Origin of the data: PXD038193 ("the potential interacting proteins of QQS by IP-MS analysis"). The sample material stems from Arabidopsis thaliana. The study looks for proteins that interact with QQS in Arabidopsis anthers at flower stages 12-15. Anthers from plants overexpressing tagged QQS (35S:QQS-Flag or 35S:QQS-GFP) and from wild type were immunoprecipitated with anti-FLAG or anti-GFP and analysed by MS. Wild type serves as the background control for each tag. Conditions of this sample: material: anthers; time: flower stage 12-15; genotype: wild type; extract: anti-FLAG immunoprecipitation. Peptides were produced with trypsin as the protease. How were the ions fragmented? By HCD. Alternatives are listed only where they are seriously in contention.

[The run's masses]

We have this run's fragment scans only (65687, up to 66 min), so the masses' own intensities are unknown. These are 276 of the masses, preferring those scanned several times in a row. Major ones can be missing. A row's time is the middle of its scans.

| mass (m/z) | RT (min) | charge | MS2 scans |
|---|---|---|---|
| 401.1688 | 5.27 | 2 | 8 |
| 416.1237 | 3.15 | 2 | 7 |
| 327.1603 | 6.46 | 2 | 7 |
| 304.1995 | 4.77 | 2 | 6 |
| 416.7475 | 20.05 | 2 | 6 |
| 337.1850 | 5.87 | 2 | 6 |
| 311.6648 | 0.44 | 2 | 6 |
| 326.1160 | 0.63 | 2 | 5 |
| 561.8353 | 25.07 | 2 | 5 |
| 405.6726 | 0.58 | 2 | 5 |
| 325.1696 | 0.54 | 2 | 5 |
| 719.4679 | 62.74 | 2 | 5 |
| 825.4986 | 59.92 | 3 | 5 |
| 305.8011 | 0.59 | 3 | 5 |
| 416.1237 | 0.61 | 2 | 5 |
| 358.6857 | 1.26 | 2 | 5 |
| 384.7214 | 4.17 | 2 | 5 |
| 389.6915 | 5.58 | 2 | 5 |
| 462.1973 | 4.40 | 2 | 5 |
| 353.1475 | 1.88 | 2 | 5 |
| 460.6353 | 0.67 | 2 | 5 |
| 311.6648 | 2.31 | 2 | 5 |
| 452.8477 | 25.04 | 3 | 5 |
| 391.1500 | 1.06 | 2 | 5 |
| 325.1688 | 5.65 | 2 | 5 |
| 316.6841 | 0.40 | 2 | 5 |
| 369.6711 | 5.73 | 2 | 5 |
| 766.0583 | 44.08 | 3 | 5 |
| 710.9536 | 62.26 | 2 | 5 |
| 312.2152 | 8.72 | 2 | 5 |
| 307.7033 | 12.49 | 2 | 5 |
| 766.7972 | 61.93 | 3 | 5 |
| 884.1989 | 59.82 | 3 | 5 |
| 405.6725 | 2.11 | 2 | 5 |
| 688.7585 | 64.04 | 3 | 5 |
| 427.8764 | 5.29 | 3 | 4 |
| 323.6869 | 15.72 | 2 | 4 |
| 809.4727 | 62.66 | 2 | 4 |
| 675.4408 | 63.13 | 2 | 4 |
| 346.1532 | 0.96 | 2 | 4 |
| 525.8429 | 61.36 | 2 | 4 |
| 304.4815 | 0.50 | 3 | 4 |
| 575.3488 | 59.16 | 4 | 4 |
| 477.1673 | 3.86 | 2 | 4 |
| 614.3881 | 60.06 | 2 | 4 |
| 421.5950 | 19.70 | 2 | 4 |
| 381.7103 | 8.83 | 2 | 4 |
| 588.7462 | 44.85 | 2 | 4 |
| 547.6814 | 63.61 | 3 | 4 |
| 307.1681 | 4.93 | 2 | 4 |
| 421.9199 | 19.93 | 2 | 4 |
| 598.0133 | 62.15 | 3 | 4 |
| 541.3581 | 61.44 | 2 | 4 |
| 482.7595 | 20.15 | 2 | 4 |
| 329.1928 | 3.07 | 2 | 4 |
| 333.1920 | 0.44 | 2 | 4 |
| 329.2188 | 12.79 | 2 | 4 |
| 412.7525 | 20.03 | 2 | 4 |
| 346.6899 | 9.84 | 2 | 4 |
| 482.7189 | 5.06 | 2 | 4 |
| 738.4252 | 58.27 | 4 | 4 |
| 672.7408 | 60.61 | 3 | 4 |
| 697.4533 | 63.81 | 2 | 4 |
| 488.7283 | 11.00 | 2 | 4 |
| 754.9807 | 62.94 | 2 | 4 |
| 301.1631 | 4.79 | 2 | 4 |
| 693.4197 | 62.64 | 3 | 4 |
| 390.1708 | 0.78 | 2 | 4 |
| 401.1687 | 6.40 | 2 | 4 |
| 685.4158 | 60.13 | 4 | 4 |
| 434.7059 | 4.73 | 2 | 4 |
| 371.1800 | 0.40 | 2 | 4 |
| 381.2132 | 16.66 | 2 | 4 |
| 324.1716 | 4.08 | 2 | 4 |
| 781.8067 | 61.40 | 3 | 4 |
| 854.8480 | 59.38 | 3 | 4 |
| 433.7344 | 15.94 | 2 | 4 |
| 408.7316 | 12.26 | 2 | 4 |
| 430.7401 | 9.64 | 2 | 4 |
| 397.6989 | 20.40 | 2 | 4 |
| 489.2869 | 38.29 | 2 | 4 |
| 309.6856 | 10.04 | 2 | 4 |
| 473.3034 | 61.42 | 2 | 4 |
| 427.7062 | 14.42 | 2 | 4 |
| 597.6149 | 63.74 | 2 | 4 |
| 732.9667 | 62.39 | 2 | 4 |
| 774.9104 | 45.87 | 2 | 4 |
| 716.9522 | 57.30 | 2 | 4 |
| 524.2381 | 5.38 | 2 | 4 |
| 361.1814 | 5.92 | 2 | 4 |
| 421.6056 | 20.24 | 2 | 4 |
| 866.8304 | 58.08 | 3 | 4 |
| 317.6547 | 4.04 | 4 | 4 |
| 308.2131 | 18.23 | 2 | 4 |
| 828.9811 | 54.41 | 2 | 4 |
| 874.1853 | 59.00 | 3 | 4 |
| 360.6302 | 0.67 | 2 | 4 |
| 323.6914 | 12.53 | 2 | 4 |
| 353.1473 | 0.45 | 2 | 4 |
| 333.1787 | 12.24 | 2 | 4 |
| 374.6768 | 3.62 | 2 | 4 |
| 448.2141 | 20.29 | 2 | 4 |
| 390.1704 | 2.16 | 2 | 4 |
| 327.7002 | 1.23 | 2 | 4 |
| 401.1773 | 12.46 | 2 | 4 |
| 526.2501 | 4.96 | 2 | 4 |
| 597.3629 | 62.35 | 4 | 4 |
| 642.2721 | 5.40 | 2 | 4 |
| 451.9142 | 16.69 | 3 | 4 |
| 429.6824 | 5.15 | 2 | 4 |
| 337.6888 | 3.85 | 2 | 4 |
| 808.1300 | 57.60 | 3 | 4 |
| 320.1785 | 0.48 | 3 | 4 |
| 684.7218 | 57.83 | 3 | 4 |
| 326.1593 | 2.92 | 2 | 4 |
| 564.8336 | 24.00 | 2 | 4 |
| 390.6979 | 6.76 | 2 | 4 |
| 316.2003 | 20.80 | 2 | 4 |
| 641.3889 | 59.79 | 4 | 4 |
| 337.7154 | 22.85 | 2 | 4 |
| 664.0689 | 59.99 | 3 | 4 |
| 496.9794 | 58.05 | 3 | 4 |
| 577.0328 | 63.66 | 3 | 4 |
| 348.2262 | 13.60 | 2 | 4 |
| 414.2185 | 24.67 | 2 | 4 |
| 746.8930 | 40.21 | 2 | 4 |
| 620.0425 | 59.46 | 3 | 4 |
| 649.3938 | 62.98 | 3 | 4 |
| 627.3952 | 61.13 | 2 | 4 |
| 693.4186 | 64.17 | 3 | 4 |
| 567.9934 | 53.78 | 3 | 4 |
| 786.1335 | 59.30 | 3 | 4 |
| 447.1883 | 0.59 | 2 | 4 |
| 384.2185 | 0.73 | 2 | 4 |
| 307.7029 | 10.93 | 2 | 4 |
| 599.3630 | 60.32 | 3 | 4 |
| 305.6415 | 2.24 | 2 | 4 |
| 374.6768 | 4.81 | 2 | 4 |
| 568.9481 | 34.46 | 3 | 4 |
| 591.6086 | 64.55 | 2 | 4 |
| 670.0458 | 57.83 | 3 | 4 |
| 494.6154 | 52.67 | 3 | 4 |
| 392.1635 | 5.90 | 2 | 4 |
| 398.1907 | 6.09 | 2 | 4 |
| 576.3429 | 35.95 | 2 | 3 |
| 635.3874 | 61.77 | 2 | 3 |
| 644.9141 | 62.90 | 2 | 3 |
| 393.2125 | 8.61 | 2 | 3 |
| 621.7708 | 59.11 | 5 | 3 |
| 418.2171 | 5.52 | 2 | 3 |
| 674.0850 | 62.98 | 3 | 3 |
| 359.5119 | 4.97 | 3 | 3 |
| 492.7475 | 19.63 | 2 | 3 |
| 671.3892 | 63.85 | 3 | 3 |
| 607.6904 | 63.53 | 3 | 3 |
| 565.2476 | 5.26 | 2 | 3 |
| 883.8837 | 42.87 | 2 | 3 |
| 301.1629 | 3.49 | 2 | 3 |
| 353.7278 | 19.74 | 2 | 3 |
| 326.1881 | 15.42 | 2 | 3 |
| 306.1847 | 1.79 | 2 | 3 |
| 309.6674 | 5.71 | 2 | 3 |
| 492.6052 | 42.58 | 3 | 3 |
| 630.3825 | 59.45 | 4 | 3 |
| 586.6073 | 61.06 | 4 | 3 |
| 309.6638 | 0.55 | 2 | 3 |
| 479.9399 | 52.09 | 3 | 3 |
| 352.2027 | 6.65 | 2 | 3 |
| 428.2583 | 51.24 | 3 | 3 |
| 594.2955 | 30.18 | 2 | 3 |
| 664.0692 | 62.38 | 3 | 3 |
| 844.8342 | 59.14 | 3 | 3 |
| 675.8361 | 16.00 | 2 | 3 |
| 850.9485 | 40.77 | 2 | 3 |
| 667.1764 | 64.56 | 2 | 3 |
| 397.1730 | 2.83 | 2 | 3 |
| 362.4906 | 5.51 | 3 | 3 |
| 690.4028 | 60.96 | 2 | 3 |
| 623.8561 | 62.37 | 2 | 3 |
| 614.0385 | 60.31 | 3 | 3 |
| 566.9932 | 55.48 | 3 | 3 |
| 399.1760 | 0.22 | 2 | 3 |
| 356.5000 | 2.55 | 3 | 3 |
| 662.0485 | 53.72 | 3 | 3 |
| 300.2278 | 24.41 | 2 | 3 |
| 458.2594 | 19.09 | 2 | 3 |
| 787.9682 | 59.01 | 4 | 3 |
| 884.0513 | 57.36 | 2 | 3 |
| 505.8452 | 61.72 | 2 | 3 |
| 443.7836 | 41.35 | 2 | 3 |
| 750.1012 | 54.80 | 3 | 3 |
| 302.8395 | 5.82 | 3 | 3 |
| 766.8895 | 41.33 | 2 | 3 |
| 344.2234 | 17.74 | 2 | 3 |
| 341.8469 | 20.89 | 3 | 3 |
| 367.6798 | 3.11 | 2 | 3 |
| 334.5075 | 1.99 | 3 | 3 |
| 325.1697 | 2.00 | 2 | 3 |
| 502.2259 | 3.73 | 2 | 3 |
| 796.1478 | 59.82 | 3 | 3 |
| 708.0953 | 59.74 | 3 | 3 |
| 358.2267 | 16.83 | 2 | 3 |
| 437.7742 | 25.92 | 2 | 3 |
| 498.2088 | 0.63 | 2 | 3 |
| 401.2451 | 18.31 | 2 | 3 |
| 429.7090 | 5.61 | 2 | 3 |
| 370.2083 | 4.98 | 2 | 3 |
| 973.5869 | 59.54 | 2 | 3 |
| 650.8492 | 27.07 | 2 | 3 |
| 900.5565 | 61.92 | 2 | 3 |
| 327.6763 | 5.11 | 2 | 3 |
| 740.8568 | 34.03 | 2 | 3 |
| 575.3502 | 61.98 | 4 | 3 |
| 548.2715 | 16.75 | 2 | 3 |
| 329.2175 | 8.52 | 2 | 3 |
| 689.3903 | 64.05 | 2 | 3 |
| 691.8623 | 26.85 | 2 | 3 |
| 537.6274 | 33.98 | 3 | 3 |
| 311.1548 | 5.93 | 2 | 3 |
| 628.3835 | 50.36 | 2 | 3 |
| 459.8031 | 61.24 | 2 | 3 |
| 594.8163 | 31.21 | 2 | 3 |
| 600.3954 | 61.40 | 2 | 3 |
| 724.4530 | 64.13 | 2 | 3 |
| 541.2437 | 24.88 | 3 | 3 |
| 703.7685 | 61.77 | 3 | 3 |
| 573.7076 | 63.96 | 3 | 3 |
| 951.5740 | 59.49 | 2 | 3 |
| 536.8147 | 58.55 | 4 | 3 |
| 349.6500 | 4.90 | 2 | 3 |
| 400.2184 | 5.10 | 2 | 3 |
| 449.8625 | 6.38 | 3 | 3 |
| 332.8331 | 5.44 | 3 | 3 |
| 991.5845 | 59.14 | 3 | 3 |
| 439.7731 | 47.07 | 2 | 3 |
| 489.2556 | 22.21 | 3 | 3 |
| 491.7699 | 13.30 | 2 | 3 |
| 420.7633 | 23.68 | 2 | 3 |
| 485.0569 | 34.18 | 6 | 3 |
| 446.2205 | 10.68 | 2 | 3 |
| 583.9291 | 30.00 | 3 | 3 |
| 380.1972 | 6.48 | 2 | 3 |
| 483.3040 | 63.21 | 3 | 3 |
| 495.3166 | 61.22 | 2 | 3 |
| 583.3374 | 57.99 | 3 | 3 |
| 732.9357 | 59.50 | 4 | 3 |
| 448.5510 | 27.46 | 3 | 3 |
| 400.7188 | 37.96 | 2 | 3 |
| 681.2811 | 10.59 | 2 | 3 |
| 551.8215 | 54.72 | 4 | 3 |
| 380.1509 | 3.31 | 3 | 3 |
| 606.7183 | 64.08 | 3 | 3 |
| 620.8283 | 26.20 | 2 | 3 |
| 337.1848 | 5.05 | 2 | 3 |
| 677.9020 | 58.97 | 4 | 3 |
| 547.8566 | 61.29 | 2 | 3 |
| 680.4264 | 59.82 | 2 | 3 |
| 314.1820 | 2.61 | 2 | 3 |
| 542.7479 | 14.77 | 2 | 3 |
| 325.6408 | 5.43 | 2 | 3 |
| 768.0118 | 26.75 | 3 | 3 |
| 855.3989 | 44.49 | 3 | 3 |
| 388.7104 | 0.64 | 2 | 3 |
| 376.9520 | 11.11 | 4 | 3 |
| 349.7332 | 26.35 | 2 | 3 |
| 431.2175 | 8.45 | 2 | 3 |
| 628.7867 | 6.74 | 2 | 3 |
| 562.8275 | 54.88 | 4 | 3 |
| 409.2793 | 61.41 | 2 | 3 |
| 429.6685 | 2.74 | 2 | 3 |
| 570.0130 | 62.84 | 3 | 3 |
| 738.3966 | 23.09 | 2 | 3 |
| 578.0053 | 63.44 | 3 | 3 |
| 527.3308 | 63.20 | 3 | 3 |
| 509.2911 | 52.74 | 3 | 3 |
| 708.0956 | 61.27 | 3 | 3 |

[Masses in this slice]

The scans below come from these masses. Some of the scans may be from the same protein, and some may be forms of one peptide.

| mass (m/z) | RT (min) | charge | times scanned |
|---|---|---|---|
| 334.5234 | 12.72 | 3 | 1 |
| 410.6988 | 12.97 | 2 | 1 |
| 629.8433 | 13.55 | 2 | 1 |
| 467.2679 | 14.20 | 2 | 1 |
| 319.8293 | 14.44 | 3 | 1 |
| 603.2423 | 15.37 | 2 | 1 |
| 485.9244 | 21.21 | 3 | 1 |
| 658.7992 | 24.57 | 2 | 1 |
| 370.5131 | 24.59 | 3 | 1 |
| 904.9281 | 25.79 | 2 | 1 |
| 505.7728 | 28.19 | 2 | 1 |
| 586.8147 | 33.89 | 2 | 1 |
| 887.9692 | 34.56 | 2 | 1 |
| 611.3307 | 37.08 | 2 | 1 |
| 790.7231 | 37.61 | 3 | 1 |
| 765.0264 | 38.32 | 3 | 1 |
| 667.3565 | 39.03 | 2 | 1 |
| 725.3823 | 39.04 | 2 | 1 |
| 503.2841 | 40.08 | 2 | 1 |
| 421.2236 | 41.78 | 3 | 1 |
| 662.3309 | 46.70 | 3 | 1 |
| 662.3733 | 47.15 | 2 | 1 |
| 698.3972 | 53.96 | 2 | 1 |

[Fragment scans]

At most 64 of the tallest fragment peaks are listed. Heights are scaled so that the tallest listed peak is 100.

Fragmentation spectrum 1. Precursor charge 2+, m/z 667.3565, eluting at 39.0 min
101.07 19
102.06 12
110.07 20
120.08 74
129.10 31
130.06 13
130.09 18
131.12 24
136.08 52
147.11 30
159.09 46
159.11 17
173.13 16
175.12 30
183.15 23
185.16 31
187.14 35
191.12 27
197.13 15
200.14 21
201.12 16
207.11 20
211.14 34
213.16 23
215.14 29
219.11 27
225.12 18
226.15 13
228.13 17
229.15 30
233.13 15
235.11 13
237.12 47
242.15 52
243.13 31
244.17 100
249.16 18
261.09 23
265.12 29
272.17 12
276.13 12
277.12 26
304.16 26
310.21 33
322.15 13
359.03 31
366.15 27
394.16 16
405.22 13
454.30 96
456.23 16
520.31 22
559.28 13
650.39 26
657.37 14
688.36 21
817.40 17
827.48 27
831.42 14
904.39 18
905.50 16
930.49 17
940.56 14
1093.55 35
Proposed sequence: TYELGLASNLPR (prob. 0.70) or something unlisted (prob. 0.30)
Source protein: NADP-dependent malic enzyme 3 (NADP-ME3, Q9XGZ0), if the peptide is right
Labelled peaks:
175.12  y1
272.17  y2
657.37  y6
827.48  y8
940.56  y9
265.12  b2
394.16  b3
817.40  b8-H2O
237.12  a2
102.06  imm E
136.08  imm Y

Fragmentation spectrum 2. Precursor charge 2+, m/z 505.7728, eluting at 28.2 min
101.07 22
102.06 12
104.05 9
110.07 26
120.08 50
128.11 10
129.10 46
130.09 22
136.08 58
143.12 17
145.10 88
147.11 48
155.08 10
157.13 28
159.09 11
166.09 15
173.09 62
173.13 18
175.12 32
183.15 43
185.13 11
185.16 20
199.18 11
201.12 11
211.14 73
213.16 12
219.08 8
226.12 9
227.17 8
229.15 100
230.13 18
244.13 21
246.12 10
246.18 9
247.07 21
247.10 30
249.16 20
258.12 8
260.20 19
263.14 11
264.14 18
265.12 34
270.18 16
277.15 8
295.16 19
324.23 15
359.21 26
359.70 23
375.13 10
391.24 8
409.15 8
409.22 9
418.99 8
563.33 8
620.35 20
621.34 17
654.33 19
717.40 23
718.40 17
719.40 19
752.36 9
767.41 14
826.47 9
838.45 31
Proposed sequence: TAALMNYVK (prob. 0.99)
Source protein: T6D22.8 (Q9LN08)
Labelled peaks:
147.11  y1
246.18  y2
654.33  y5
767.41  y6
838.45  y7
173.09  b2
244.13  b3
129.10  y1-H2O
130.09  y1-NH3
229.15  y2-NH3
155.08  b2-H2O
226.12  b3-H2O
145.10  a2
104.05  imm M
136.08  imm Y

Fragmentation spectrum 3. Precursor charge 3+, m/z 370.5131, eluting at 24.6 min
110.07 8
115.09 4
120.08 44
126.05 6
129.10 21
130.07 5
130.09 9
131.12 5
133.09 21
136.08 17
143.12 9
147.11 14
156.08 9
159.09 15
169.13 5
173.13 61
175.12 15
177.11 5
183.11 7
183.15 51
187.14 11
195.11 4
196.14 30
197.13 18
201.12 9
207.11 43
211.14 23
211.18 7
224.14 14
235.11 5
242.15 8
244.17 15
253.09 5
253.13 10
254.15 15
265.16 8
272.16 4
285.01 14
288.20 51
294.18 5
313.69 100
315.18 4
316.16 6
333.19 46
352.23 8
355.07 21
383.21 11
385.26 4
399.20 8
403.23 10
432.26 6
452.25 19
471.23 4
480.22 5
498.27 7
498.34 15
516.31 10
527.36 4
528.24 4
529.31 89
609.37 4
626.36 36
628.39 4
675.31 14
Proposed sequence: SISFFEHDK (prob. 0.99)
Source protein: Serine/threonine-protein kinase STY8 (STY8, O22558)
Labelled peaks:
147.11  y1
399.20  y3
528.24  y4
675.31  y5
201.12  b2
129.10  y1-H2O
130.09  y1-NH3
183.11  b2-H2O
173.13  a2
110.07  imm H
120.08  imm F

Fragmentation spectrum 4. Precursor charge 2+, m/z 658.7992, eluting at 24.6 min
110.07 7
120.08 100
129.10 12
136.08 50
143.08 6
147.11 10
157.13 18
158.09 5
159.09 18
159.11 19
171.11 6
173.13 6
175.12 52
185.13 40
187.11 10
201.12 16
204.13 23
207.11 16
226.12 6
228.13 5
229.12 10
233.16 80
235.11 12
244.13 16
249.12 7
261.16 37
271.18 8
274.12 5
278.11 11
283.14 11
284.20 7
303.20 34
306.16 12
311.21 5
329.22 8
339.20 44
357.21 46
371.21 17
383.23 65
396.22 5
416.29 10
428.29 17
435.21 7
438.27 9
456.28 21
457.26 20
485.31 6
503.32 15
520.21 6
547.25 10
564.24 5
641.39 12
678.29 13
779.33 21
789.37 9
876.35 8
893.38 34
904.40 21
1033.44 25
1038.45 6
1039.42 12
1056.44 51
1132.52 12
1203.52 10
Proposed sequence: LFYNTNEEMR (prob. 0.99)
Source protein: hypothetical protein (AT9943_LOCUS15640, A0A7G2F313)
Labelled peaks:
175.12  y1
306.16  y2
435.21  y3
564.24  y4
678.29  y5
779.33  y6
893.38  y7
1056.44  y8
261.16  b2
158.09  y1-NH3
876.35  y7-NH3
1039.42  y8-NH3
520.21  y8-NH3²⁺
233.16  a2
396.22  a3
278.11  internal YN
120.08  imm F
136.08  imm Y

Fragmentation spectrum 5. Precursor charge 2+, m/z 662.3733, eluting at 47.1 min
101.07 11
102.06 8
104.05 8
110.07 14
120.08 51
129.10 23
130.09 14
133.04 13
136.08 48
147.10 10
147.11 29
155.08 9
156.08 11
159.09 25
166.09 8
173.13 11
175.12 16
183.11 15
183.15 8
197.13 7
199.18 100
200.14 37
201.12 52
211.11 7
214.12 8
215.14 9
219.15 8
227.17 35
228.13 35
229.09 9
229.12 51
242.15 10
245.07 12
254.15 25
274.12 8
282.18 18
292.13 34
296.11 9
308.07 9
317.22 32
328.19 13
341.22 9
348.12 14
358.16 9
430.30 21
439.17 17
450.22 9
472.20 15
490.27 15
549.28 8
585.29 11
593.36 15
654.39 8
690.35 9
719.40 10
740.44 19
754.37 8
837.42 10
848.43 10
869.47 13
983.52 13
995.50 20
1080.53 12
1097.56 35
Proposed sequence: LLNNEFYIGLK (prob. 0.90)
Source protein: NADP-dependent malic enzyme 3 (NADP-ME3, Q9XGZ0)
Labelled peaks:
147.11  y1
317.22  y3
430.30  y4
593.36  y5
740.44  y6
869.47  y7
983.52  y8
1097.56  y9
549.28  y9²⁺
227.17  b2
341.22  b3
129.10  y1-H2O
130.09  y1-NH3
1080.53  y9-NH3
199.18  a2
102.06  imm E
120.08  imm F
136.08  imm Y

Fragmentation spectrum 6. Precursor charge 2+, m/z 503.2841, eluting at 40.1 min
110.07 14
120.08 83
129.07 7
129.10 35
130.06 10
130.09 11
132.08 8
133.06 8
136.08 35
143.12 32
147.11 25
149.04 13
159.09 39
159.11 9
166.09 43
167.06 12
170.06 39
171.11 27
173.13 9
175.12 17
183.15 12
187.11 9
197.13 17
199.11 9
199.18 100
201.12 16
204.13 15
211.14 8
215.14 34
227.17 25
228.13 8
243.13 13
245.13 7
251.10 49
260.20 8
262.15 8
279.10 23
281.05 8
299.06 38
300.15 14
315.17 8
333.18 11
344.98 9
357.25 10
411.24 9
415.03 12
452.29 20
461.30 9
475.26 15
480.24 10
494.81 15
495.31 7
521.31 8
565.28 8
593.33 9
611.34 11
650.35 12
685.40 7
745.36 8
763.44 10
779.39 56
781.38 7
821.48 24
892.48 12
Proposed sequence: LLGELFEGK (prob. 0.99)
Source protein: Exocyst complex component EXO70A1 (EXO70A1, Q9LZD3)
Labelled peaks:
147.11  y1
204.13  y2
333.18  y3
480.24  y4
593.33  y5
779.39  y7
892.48  y8
227.17  b2
129.10  y1-H2O
130.09  y1-NH3
187.11  y2-NH3
315.17  y3-H2O
199.18  a2
300.15  internal LGE
120.08  imm F

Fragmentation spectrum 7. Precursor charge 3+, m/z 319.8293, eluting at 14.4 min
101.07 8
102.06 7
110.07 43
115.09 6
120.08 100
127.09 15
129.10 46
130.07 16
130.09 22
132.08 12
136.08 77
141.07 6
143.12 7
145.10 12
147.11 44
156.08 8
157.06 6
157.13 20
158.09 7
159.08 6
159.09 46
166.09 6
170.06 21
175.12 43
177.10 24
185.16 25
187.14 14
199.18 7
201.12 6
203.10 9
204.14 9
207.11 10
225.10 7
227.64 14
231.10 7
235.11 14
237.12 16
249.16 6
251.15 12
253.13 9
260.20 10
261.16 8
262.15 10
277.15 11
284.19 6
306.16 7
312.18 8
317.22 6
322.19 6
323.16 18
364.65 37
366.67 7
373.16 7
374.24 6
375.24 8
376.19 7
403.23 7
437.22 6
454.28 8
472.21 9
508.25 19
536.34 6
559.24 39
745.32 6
Proposed sequence: LVWSC(cam)HR (prob. 0.98)
Source protein: Delta-1-pyrroline-5-carboxylate dehydrogenase 12A1, mitochondrial (ALDH12A1, Q8VZC3)
Labelled peaks:
175.12  y1
312.18  y2
472.21  y3
559.24  y4
745.32  y5
373.16  y5²⁺
158.09  y1-NH3
364.65  y5-NH3²⁺
185.16  a2
110.07  imm H
159.09  imm W

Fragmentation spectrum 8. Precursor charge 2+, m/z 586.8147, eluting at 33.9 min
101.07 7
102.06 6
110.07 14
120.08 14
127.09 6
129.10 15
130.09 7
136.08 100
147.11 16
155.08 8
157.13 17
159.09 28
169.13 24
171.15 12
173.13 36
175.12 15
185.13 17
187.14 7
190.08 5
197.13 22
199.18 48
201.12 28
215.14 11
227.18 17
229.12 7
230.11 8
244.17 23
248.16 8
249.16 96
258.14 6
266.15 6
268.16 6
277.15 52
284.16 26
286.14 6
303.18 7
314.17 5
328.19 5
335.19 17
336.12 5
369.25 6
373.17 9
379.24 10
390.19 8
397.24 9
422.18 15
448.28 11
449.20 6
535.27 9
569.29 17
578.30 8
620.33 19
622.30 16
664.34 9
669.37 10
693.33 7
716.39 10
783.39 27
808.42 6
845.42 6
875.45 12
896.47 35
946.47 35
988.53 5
Proposed sequence: YLLYGDISTK (prob. 0.99)
Source protein: Delta-1-pyrroline-5-carboxylate dehydrogenase 12A1, mitochondrial (ALDH12A1, Q8VZC3)
Labelled peaks:
147.11  y1
248.16  y2
335.19  y3
448.28  y4
620.33  y6
783.39  y7
896.47  y8
277.15  b2
129.10  y1-H2O
130.09  y1-NH3
249.16  a2
578.30  p-NH3²⁺
286.14  internal GDI
336.12  internal YGD
136.08  imm Y

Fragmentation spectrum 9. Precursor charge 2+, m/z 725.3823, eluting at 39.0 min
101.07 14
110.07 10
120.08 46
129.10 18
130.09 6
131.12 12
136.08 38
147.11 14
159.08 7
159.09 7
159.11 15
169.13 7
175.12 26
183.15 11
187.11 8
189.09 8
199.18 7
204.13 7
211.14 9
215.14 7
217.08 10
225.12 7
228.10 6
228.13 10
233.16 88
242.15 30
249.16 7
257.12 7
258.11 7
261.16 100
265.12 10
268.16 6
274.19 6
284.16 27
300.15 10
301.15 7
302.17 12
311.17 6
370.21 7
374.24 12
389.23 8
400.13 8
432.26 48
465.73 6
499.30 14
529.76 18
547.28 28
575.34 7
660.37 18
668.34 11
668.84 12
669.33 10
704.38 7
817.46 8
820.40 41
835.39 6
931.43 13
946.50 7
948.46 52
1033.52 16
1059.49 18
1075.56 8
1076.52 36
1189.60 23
Proposed sequence: LFLQQC(cam)IDGTVR (prob. 0.99)
Source protein: hypothetical protein (AT9943_LOCUS15640, A0A7G2F313)
Labelled peaks:
175.12  y1
274.19  y2
432.26  y4
547.28  y5
660.37  y6
820.40  y7
948.46  y8
1076.52  y9
1189.60  y10
668.84  y11²⁺
261.16  b2
374.24  b3
931.43  y8-NH3
465.73  y8-H2O²⁺
1059.49  y9-NH3
529.76  y9-H2O²⁺
233.16  a2
159.08  internal GT
242.15  internal LQ
257.12  internal QQ
370.21  internal LQQ
101.07  imm Q
120.08  imm F

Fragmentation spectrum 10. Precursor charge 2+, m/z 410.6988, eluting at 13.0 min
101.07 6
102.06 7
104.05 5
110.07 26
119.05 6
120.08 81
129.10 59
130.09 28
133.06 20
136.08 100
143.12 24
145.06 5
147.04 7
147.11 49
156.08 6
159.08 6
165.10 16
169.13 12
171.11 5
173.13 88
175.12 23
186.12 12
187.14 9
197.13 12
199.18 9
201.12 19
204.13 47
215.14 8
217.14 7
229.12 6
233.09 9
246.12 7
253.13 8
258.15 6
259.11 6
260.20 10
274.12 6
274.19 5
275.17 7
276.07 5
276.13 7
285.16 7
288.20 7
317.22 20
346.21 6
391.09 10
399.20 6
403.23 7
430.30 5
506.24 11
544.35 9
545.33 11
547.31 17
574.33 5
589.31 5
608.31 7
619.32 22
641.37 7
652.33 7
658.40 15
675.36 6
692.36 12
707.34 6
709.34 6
Proposed sequence: DC(cam)DLIGK (prob. 0.99)
Source protein: T6D22.8 (Q9LN08)
Labelled peaks:
147.11  y1
204.13  y2
317.22  y3
430.30  y4
545.33  y5
276.07  b2
391.09  b3
129.10  y1-H2O
130.09  y1-NH3
186.12  y2-H2O

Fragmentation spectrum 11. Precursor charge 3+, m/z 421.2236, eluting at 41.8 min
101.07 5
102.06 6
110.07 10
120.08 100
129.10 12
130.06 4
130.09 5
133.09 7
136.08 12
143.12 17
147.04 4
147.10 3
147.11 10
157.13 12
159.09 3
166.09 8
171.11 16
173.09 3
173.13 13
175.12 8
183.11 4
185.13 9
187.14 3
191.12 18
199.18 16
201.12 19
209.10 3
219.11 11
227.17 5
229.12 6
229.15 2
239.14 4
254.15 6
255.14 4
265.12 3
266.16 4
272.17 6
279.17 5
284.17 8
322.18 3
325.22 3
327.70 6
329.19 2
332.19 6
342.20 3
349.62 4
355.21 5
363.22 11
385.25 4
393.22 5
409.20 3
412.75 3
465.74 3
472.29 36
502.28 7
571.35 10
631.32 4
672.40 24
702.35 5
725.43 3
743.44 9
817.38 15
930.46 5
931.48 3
Proposed sequence: FALLDAEFAHK (prob. 0.99)
Source protein: Dihydroorotate dehydrogenase (quinone), mitochondrial (PYRD, P32746)
Labelled peaks:
147.11  y1
284.17  y2
355.21  y3
502.28  y4
631.32  y5
702.35  y6
817.38  y7
409.20  y7²⁺
930.46  y8
465.74  y8²⁺
219.11  b2
332.19  b3
129.10  y1-H2O
130.09  y1-NH3
266.16  y2-H2O
191.12  a2
342.20  internal LLD
102.06  imm E
110.07  imm H
120.08  imm F

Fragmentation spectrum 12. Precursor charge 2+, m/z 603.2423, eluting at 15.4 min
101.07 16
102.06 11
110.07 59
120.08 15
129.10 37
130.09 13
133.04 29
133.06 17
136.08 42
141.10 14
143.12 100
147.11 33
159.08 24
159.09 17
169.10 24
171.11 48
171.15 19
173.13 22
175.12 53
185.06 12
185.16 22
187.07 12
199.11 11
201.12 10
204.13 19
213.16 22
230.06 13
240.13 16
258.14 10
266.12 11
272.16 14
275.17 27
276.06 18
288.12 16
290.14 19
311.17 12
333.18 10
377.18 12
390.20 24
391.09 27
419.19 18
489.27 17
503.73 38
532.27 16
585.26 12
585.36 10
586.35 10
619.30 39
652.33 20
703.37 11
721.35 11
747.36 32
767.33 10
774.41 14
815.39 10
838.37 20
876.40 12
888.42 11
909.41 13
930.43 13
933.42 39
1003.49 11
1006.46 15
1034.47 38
Proposed sequence: C(cam)DDYYVDAGK (prob. 0.99)
Source protein: hypothetical protein (AT9943_LOCUS15640, A0A7G2F313)
Labelled peaks:
147.11  y1
204.13  y2
275.17  y3
390.20  y4
489.27  y5
652.33  y6
815.39  y7
276.06  b2
391.09  b3
129.10  y1-H2O
130.09  y1-NH3
258.14  y3-NH3
133.04  a1
136.08  imm Y

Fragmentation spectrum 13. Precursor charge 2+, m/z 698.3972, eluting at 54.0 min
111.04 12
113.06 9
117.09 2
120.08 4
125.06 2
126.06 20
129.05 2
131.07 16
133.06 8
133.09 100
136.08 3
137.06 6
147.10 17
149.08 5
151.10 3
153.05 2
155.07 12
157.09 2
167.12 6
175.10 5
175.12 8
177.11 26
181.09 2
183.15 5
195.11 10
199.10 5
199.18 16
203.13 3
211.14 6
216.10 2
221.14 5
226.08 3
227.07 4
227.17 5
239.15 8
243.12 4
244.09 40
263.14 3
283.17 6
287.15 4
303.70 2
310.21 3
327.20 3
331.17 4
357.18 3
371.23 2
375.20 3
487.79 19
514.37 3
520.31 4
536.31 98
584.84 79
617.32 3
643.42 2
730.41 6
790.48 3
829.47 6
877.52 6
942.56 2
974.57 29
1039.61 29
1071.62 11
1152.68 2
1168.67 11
Proposed sequence: DQLPLVLEALER (prob. 0.99)
Source protein: Delta-1-pyrroline-5-carboxylate dehydrogenase 12A1, mitochondrial (ALDH12A1, Q8VZC3)
Labelled peaks:
175.12  y1
617.32  y5
730.41  y6
829.47  y7
942.56  y8
1039.61  y9
520.31  y9²⁺
1152.68  y10
244.09  b2
357.18  b3
226.08  b2-H2O
227.07  b2-NH3
216.10  a2
Another precursor seems to contribute: LIPPPSFEILLR (2+), giving b2 227.17, y4 514.37, y6 790.48, y7 877.52, y8 974.57, y9 1071.62, y10 1168.67

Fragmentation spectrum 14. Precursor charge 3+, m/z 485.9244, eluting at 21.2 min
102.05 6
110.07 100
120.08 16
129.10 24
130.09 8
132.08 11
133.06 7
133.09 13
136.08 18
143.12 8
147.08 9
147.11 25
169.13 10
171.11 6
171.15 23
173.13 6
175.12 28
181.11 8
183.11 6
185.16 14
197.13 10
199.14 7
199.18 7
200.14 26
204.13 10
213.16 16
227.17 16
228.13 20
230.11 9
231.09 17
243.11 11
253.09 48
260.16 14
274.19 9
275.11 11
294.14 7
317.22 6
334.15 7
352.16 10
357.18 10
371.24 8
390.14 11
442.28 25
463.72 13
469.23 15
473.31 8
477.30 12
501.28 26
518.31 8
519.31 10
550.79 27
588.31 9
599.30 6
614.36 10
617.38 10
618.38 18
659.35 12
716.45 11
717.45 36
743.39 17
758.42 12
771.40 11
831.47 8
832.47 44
Proposed sequence: NQIPVEHIYQSK (prob. 0.90)
Source protein: hypothetical protein (AT9943_LOCUS15640, A0A7G2F313)
Labelled peaks:
147.11  y1
550.79  y9²⁺
243.11  b2
129.10  y1-H2O
130.09  y1-NH3
102.05  imm E
110.07  imm H
136.08  imm Y
Another precursor seems to contribute: HDVVFPVR (2+), giving y1 175.12, b2 253.09, y2 274.19, b3 352.16, y3 371.24, y4 518.31, y5 617.38, y6 716.45, y7 831.47

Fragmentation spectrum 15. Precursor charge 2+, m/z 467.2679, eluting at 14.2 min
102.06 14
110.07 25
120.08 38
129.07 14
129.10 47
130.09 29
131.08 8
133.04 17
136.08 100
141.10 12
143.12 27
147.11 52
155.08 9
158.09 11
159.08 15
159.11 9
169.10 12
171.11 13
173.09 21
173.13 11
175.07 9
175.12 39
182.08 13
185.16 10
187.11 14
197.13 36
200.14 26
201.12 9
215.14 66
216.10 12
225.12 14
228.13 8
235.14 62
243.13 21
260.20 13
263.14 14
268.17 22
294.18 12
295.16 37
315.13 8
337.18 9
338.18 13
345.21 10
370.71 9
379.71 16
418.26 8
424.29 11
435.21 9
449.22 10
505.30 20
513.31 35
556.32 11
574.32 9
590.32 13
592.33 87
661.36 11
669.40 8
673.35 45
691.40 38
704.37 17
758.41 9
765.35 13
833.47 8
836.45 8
Proposed sequence: ELVSSGTIK (prob. 0.95)
Source protein: T6D22.8 (Q9LN08)
Labelled peaks:
147.11  y1
260.20  y2
418.26  y4
505.30  y5
592.33  y6
691.40  y7
243.13  b2
129.10  y1-H2O
130.09  y1-NH3
201.12  y4-NH3²⁺
574.32  y6-H2O
225.12  b2-H2O
102.06  a1
215.14  a2

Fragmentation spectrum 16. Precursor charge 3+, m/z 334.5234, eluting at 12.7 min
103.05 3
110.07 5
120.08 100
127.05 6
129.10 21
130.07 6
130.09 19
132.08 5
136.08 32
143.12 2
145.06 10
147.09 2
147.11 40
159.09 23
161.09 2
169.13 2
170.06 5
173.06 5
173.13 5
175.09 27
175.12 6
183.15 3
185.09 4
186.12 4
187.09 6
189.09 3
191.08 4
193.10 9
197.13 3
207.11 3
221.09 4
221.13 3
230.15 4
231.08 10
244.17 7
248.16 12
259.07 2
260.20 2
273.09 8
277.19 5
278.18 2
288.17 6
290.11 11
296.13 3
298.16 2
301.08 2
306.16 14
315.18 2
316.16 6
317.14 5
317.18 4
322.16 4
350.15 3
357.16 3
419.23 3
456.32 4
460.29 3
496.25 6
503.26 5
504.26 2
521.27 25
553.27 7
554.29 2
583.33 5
Proposed sequence: VGYVGHITR (prob. 0.35) or something unlisted (prob. 0.65)
Source protein: T6D22.8 (Q9LN08), if the peptide is right
Labelled peaks:
175.12  y1
583.33  y5
419.23  b4
186.12  y3-H2O²⁺
298.16  b6-H2O²⁺
129.10  a2
110.07  imm H
136.08  imm Y

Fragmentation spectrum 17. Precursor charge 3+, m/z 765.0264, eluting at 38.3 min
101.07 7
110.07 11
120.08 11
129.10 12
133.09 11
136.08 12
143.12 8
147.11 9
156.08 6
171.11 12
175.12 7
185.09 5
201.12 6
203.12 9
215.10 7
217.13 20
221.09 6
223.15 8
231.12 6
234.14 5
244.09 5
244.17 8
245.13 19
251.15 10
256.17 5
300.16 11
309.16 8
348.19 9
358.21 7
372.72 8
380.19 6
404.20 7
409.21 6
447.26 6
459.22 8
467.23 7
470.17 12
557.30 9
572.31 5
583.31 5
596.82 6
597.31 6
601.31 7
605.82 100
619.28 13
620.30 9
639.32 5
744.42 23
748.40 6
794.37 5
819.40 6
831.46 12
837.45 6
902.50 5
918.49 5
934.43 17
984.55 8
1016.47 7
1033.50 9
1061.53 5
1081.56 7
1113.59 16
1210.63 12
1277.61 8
Proposed sequence: VAEVDESGTQPFVDSLSQC(cam)PK (prob. 0.99)
Source protein: Delta-1-pyrroline-5-carboxylate dehydrogenase 12A1, mitochondrial (ALDH12A1, Q8VZC3)
Labelled peaks:
147.11  y1
244.17  y2
404.20  y3
619.28  y5
819.40  y7
934.43  y8
1033.50  y9
1277.61  y11
639.32  y11²⁺
171.11  b2
300.16  b3
129.10  y1-H2O
143.12  a2
459.22  internal PFVD
101.07  imm Q
120.08  imm F

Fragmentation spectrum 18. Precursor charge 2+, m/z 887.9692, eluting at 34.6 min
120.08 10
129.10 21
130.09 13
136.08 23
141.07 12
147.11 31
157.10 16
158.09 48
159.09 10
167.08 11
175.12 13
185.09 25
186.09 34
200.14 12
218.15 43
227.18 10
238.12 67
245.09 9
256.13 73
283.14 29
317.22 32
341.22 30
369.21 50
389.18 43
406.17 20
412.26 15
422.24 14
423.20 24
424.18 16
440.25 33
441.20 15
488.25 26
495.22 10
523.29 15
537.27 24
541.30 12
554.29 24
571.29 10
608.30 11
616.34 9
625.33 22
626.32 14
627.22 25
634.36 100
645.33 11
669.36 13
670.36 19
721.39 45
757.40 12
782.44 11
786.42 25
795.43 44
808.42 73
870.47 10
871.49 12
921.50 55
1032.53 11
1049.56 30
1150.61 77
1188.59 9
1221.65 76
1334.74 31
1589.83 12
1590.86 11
Proposed sequence: NAPSALATQLSSPGYVAK (prob. 0.99)
Source protein: T6D22.8 (Q9LN08)
Labelled peaks:
147.11  y1
218.15  y2
317.22  y3
634.36  y6
721.39  y7
808.42  y8
921.50  y9
1049.56  y10
1150.61  y11
1221.65  y12
1334.74  y13
795.43  y16²⁺
186.09  b2
283.14  b3
554.29  b6
625.33  b7
129.10  y1-H2O
130.09  y1-NH3
200.14  y2-H2O
1032.53  y10-NH3
786.42  y16-H2O²⁺
423.20  b5-H2O
424.18  b5-NH3
537.27  b6-NH3
608.30  b7-NH3
158.09  a2
157.10  internal PS-CO
167.08  internal PS-H2O
185.09  internal PS
238.12  internal APS-H2O
256.13  internal APS
369.21  internal PSAL
440.25  internal PSALA
488.25  internal PGYVA
541.30  internal PSALAT
136.08  imm Y

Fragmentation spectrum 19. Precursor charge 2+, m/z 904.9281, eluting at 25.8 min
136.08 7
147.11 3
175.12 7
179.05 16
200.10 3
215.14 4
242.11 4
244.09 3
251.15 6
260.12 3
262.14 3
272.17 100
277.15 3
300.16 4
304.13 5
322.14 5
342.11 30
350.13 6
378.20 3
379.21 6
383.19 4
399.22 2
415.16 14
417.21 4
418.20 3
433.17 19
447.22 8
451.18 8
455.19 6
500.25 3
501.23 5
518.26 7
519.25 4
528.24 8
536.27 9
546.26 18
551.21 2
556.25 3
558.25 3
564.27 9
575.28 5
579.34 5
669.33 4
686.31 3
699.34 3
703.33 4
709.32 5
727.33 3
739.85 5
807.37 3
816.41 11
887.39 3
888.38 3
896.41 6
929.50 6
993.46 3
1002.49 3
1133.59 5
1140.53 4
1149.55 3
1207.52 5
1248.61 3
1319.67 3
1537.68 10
Proposed sequence: TTGAPQNHWFGPAGDPR (prob. 0.90)
Source protein: Delta-1-pyrroline-5-carboxylate dehydrogenase 12A1, mitochondrial (ALDH12A1, Q8VZC3)
Labelled peaks:
175.12  y1
272.17  y2
669.33  y7
1002.49  y9
739.85  y13²⁺
260.12  b3
807.37  b8
993.46  b9
1140.53  b10
1537.68  b15
242.11  b3-H2O
896.41  p-NH3²⁺
244.09  internal AGD

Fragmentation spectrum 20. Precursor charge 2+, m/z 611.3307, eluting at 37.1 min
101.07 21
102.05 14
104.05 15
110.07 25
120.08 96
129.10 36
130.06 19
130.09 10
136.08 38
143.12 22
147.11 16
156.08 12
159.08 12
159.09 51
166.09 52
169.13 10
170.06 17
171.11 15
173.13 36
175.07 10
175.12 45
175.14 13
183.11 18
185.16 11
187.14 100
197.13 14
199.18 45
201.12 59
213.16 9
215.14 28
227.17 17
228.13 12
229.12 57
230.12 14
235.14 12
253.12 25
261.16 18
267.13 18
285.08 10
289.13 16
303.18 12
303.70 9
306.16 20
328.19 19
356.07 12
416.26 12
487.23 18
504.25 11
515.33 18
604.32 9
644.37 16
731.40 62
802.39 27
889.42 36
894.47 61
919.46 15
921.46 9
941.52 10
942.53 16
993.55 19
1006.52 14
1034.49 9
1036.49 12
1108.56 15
Proposed sequence: LDVYSEVLQR (prob. 0.99)
Source protein: Serine/threonine-protein kinase STY8 (STY8, O22558)
Labelled peaks:
175.12  y1
303.18  y2
416.26  y3
515.33  y4
644.37  y5
731.40  y6
894.47  y7
993.55  y8
1108.56  y9
229.12  b2
328.19  b3
201.12  a2
101.07  imm Q
102.05  imm E
136.08  imm Y

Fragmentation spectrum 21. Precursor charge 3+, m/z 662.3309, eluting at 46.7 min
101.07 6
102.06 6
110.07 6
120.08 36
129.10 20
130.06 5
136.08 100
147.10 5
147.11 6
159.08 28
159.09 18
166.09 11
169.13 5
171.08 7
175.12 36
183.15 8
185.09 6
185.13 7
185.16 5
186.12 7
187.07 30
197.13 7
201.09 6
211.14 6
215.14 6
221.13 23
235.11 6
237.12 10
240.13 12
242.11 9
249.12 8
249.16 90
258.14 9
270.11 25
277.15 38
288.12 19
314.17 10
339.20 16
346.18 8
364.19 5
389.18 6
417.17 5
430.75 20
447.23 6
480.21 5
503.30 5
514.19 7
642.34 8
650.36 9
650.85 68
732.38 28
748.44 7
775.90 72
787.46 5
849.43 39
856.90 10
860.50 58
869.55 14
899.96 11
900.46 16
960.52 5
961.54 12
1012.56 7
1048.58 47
Proposed sequence: DATFSYPSRPDVVIFDR (prob. 0.99)
Source protein: ABC transporter B family member 2 (ABCB2, Q8LPK2)
Labelled peaks:
175.12  y1
748.44  y6
960.52  y8
650.85  y11²⁺
732.38  y12²⁺
775.90  y13²⁺
849.43  y14²⁺
899.96  y15²⁺
187.07  b2
288.12  b3
642.34  y11-NH3²⁺
270.11  b3-H2O
417.17  b4-H2O
159.08  a2
185.09  internal PS
221.13  internal TF-CO
235.11  internal FS
249.12  internal TF
314.17  internal DVV
120.08  imm F
136.08  imm Y
900.46  y15²⁺ isotope

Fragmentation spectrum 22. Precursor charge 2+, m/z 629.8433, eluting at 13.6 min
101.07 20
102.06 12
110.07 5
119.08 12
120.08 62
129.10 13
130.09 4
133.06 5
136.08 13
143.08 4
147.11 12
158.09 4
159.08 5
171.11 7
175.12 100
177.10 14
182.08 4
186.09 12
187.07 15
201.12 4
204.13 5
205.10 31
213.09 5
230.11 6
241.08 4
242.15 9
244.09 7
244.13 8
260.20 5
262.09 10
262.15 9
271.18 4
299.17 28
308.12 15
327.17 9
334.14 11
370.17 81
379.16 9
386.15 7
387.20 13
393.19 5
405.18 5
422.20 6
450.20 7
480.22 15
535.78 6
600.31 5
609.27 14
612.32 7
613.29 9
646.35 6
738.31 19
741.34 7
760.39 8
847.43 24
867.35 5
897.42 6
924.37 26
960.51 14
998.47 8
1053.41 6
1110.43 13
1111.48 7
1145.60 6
Proposed sequence: IGQLSNSNGQIK (prob. 0.90)
Source protein: T6D22.8 (Q9LN08)
Labelled peaks:
147.11  y1
260.20  y2
646.35  y6
760.39  y7
847.43  y8
960.51  y9
1145.60  y11
171.11  b2
299.17  b3
129.10  y1-H2O
130.09  y1-NH3
535.78  y10-H2O²⁺
271.18  a3
101.07  imm Q

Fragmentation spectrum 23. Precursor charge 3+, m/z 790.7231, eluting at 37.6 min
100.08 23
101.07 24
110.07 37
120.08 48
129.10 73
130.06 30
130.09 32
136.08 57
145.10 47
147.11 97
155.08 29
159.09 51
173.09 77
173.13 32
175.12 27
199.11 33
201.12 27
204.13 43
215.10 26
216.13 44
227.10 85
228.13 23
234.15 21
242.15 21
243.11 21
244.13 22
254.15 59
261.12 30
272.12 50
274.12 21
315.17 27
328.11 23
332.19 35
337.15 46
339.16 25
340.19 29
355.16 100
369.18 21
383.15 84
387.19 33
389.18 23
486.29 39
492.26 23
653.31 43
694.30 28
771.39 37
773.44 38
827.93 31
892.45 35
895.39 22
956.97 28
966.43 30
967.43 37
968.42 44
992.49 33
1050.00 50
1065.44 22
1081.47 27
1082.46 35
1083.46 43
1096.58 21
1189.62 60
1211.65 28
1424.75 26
Proposed sequence: ATVDAEELSGAHPAEVQSFVQGK (prob. 0.99)
Source protein: Delta-1-pyrroline-5-carboxylate dehydrogenase 12A1, mitochondrial (ALDH12A1, Q8VZC3)
Labelled peaks:
147.11  y1
204.13  y2
332.19  y3
216.13  y4²⁺
1189.62  y11
771.39  y15²⁺
827.93  y16²⁺
892.45  y17²⁺
956.97  y18²⁺
992.49  y19²⁺
1050.00  y20²⁺
173.09  b2
387.19  b4
129.10  y1-H2O
130.09  y1-NH3
315.17  y3-NH3
155.08  b2-H2O
254.15  b3-H2O
369.18  b4-H2O
145.10  a2
101.07  imm Q
110.07  imm H
120.08  imm F

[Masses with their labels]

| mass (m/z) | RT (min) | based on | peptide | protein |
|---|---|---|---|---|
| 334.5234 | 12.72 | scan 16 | VGYVGHITR (only a guess) | T6D22.8 (Q9LN08), if the peptide is right |
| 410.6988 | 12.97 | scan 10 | DC(cam)DLIGK | T6D22.8 (Q9LN08) |
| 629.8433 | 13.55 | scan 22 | IGQLSNSNGQIK | T6D22.8 (Q9LN08) |
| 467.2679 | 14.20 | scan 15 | ELVSSGTIK | T6D22.8 (Q9LN08) |
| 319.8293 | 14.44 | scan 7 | LVWSC(cam)HR | ALDH12A1 |
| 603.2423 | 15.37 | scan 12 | C(cam)DDYYVDAGK | hypothetical protein (A0A7G2F313) |
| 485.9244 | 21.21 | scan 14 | NQIPVEHIYQSK | hypothetical protein (A0A7G2F313) |
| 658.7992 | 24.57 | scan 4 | LFYNTNEEMR | hypothetical protein (A0A7G2F313) |
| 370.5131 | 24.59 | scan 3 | SISFFEHDK | STY8 |
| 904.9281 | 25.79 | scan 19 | TTGAPQNHWFGPAGDPR | ALDH12A1 |
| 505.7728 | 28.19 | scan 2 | TAALMNYVK | T6D22.8 (Q9LN08) |
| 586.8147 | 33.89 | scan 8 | YLLYGDISTK | ALDH12A1 |
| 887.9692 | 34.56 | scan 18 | NAPSALATQLSSPGYVAK | T6D22.8 (Q9LN08) |
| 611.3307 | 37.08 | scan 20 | LDVYSEVLQR | STY8 |
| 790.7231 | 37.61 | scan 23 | ATVDAEELSGAHPAEVQSFVQGK | ALDH12A1 |
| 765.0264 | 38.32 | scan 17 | VAEVDESGTQPFVDSLSQC(cam)PK | ALDH12A1 |
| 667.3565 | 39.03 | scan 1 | TYELGLASNLPR (uncertain) | NADP-ME3, if the peptide is right |
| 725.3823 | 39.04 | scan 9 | LFLQQC(cam)IDGTVR | hypothetical protein (A0A7G2F313) |
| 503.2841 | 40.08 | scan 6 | LLGELFEGK | EXO70A1 |
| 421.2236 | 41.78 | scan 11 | FALLDAEFAHK | PYRD |
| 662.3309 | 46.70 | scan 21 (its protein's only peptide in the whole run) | DATFSYPSRPDVVIFDR | ABCB2 (rests on one peptide) |
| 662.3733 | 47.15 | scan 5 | LLNNEFYIGLK | NADP-ME3 |
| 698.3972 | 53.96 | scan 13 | DQLPLVLEALER | ALDH12A1 |

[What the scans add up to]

- Scans 2, 10, 15, 18 and 22: 5 peptides of T6D22.8 (Q9LN08). These scans cover residues 316-324, 402-419, 536-544, 585-591 and 641-652 of its 990 residues. Scan 16 may belong here too.
- Scans 3 and 20: 2 peptides of Serine/threonine-protein kinase STY8 (STY8, O22558). These scans cover residues 31-40 and 251-259 of its 546 residues.
- Scans 4, 9, 12 and 14: 4 peptides of hypothetical protein (AT9943_LOCUS15640, A0A7G2F313). These scans cover residues 73-84, 334-343, 547-556 and 643-654 of its 1003 residues.
- Scans 7, 8, 13, 17, 19 and 23: 6 peptides of Delta-1-pyrroline-5-carboxylate dehydrogenase 12A1, mitochondrial (ALDH12A1, Q8VZC3). These scans cover residues 38-60, 82-102, 115-124, 455-466, 503-519 and 531-537 of its 556 residues.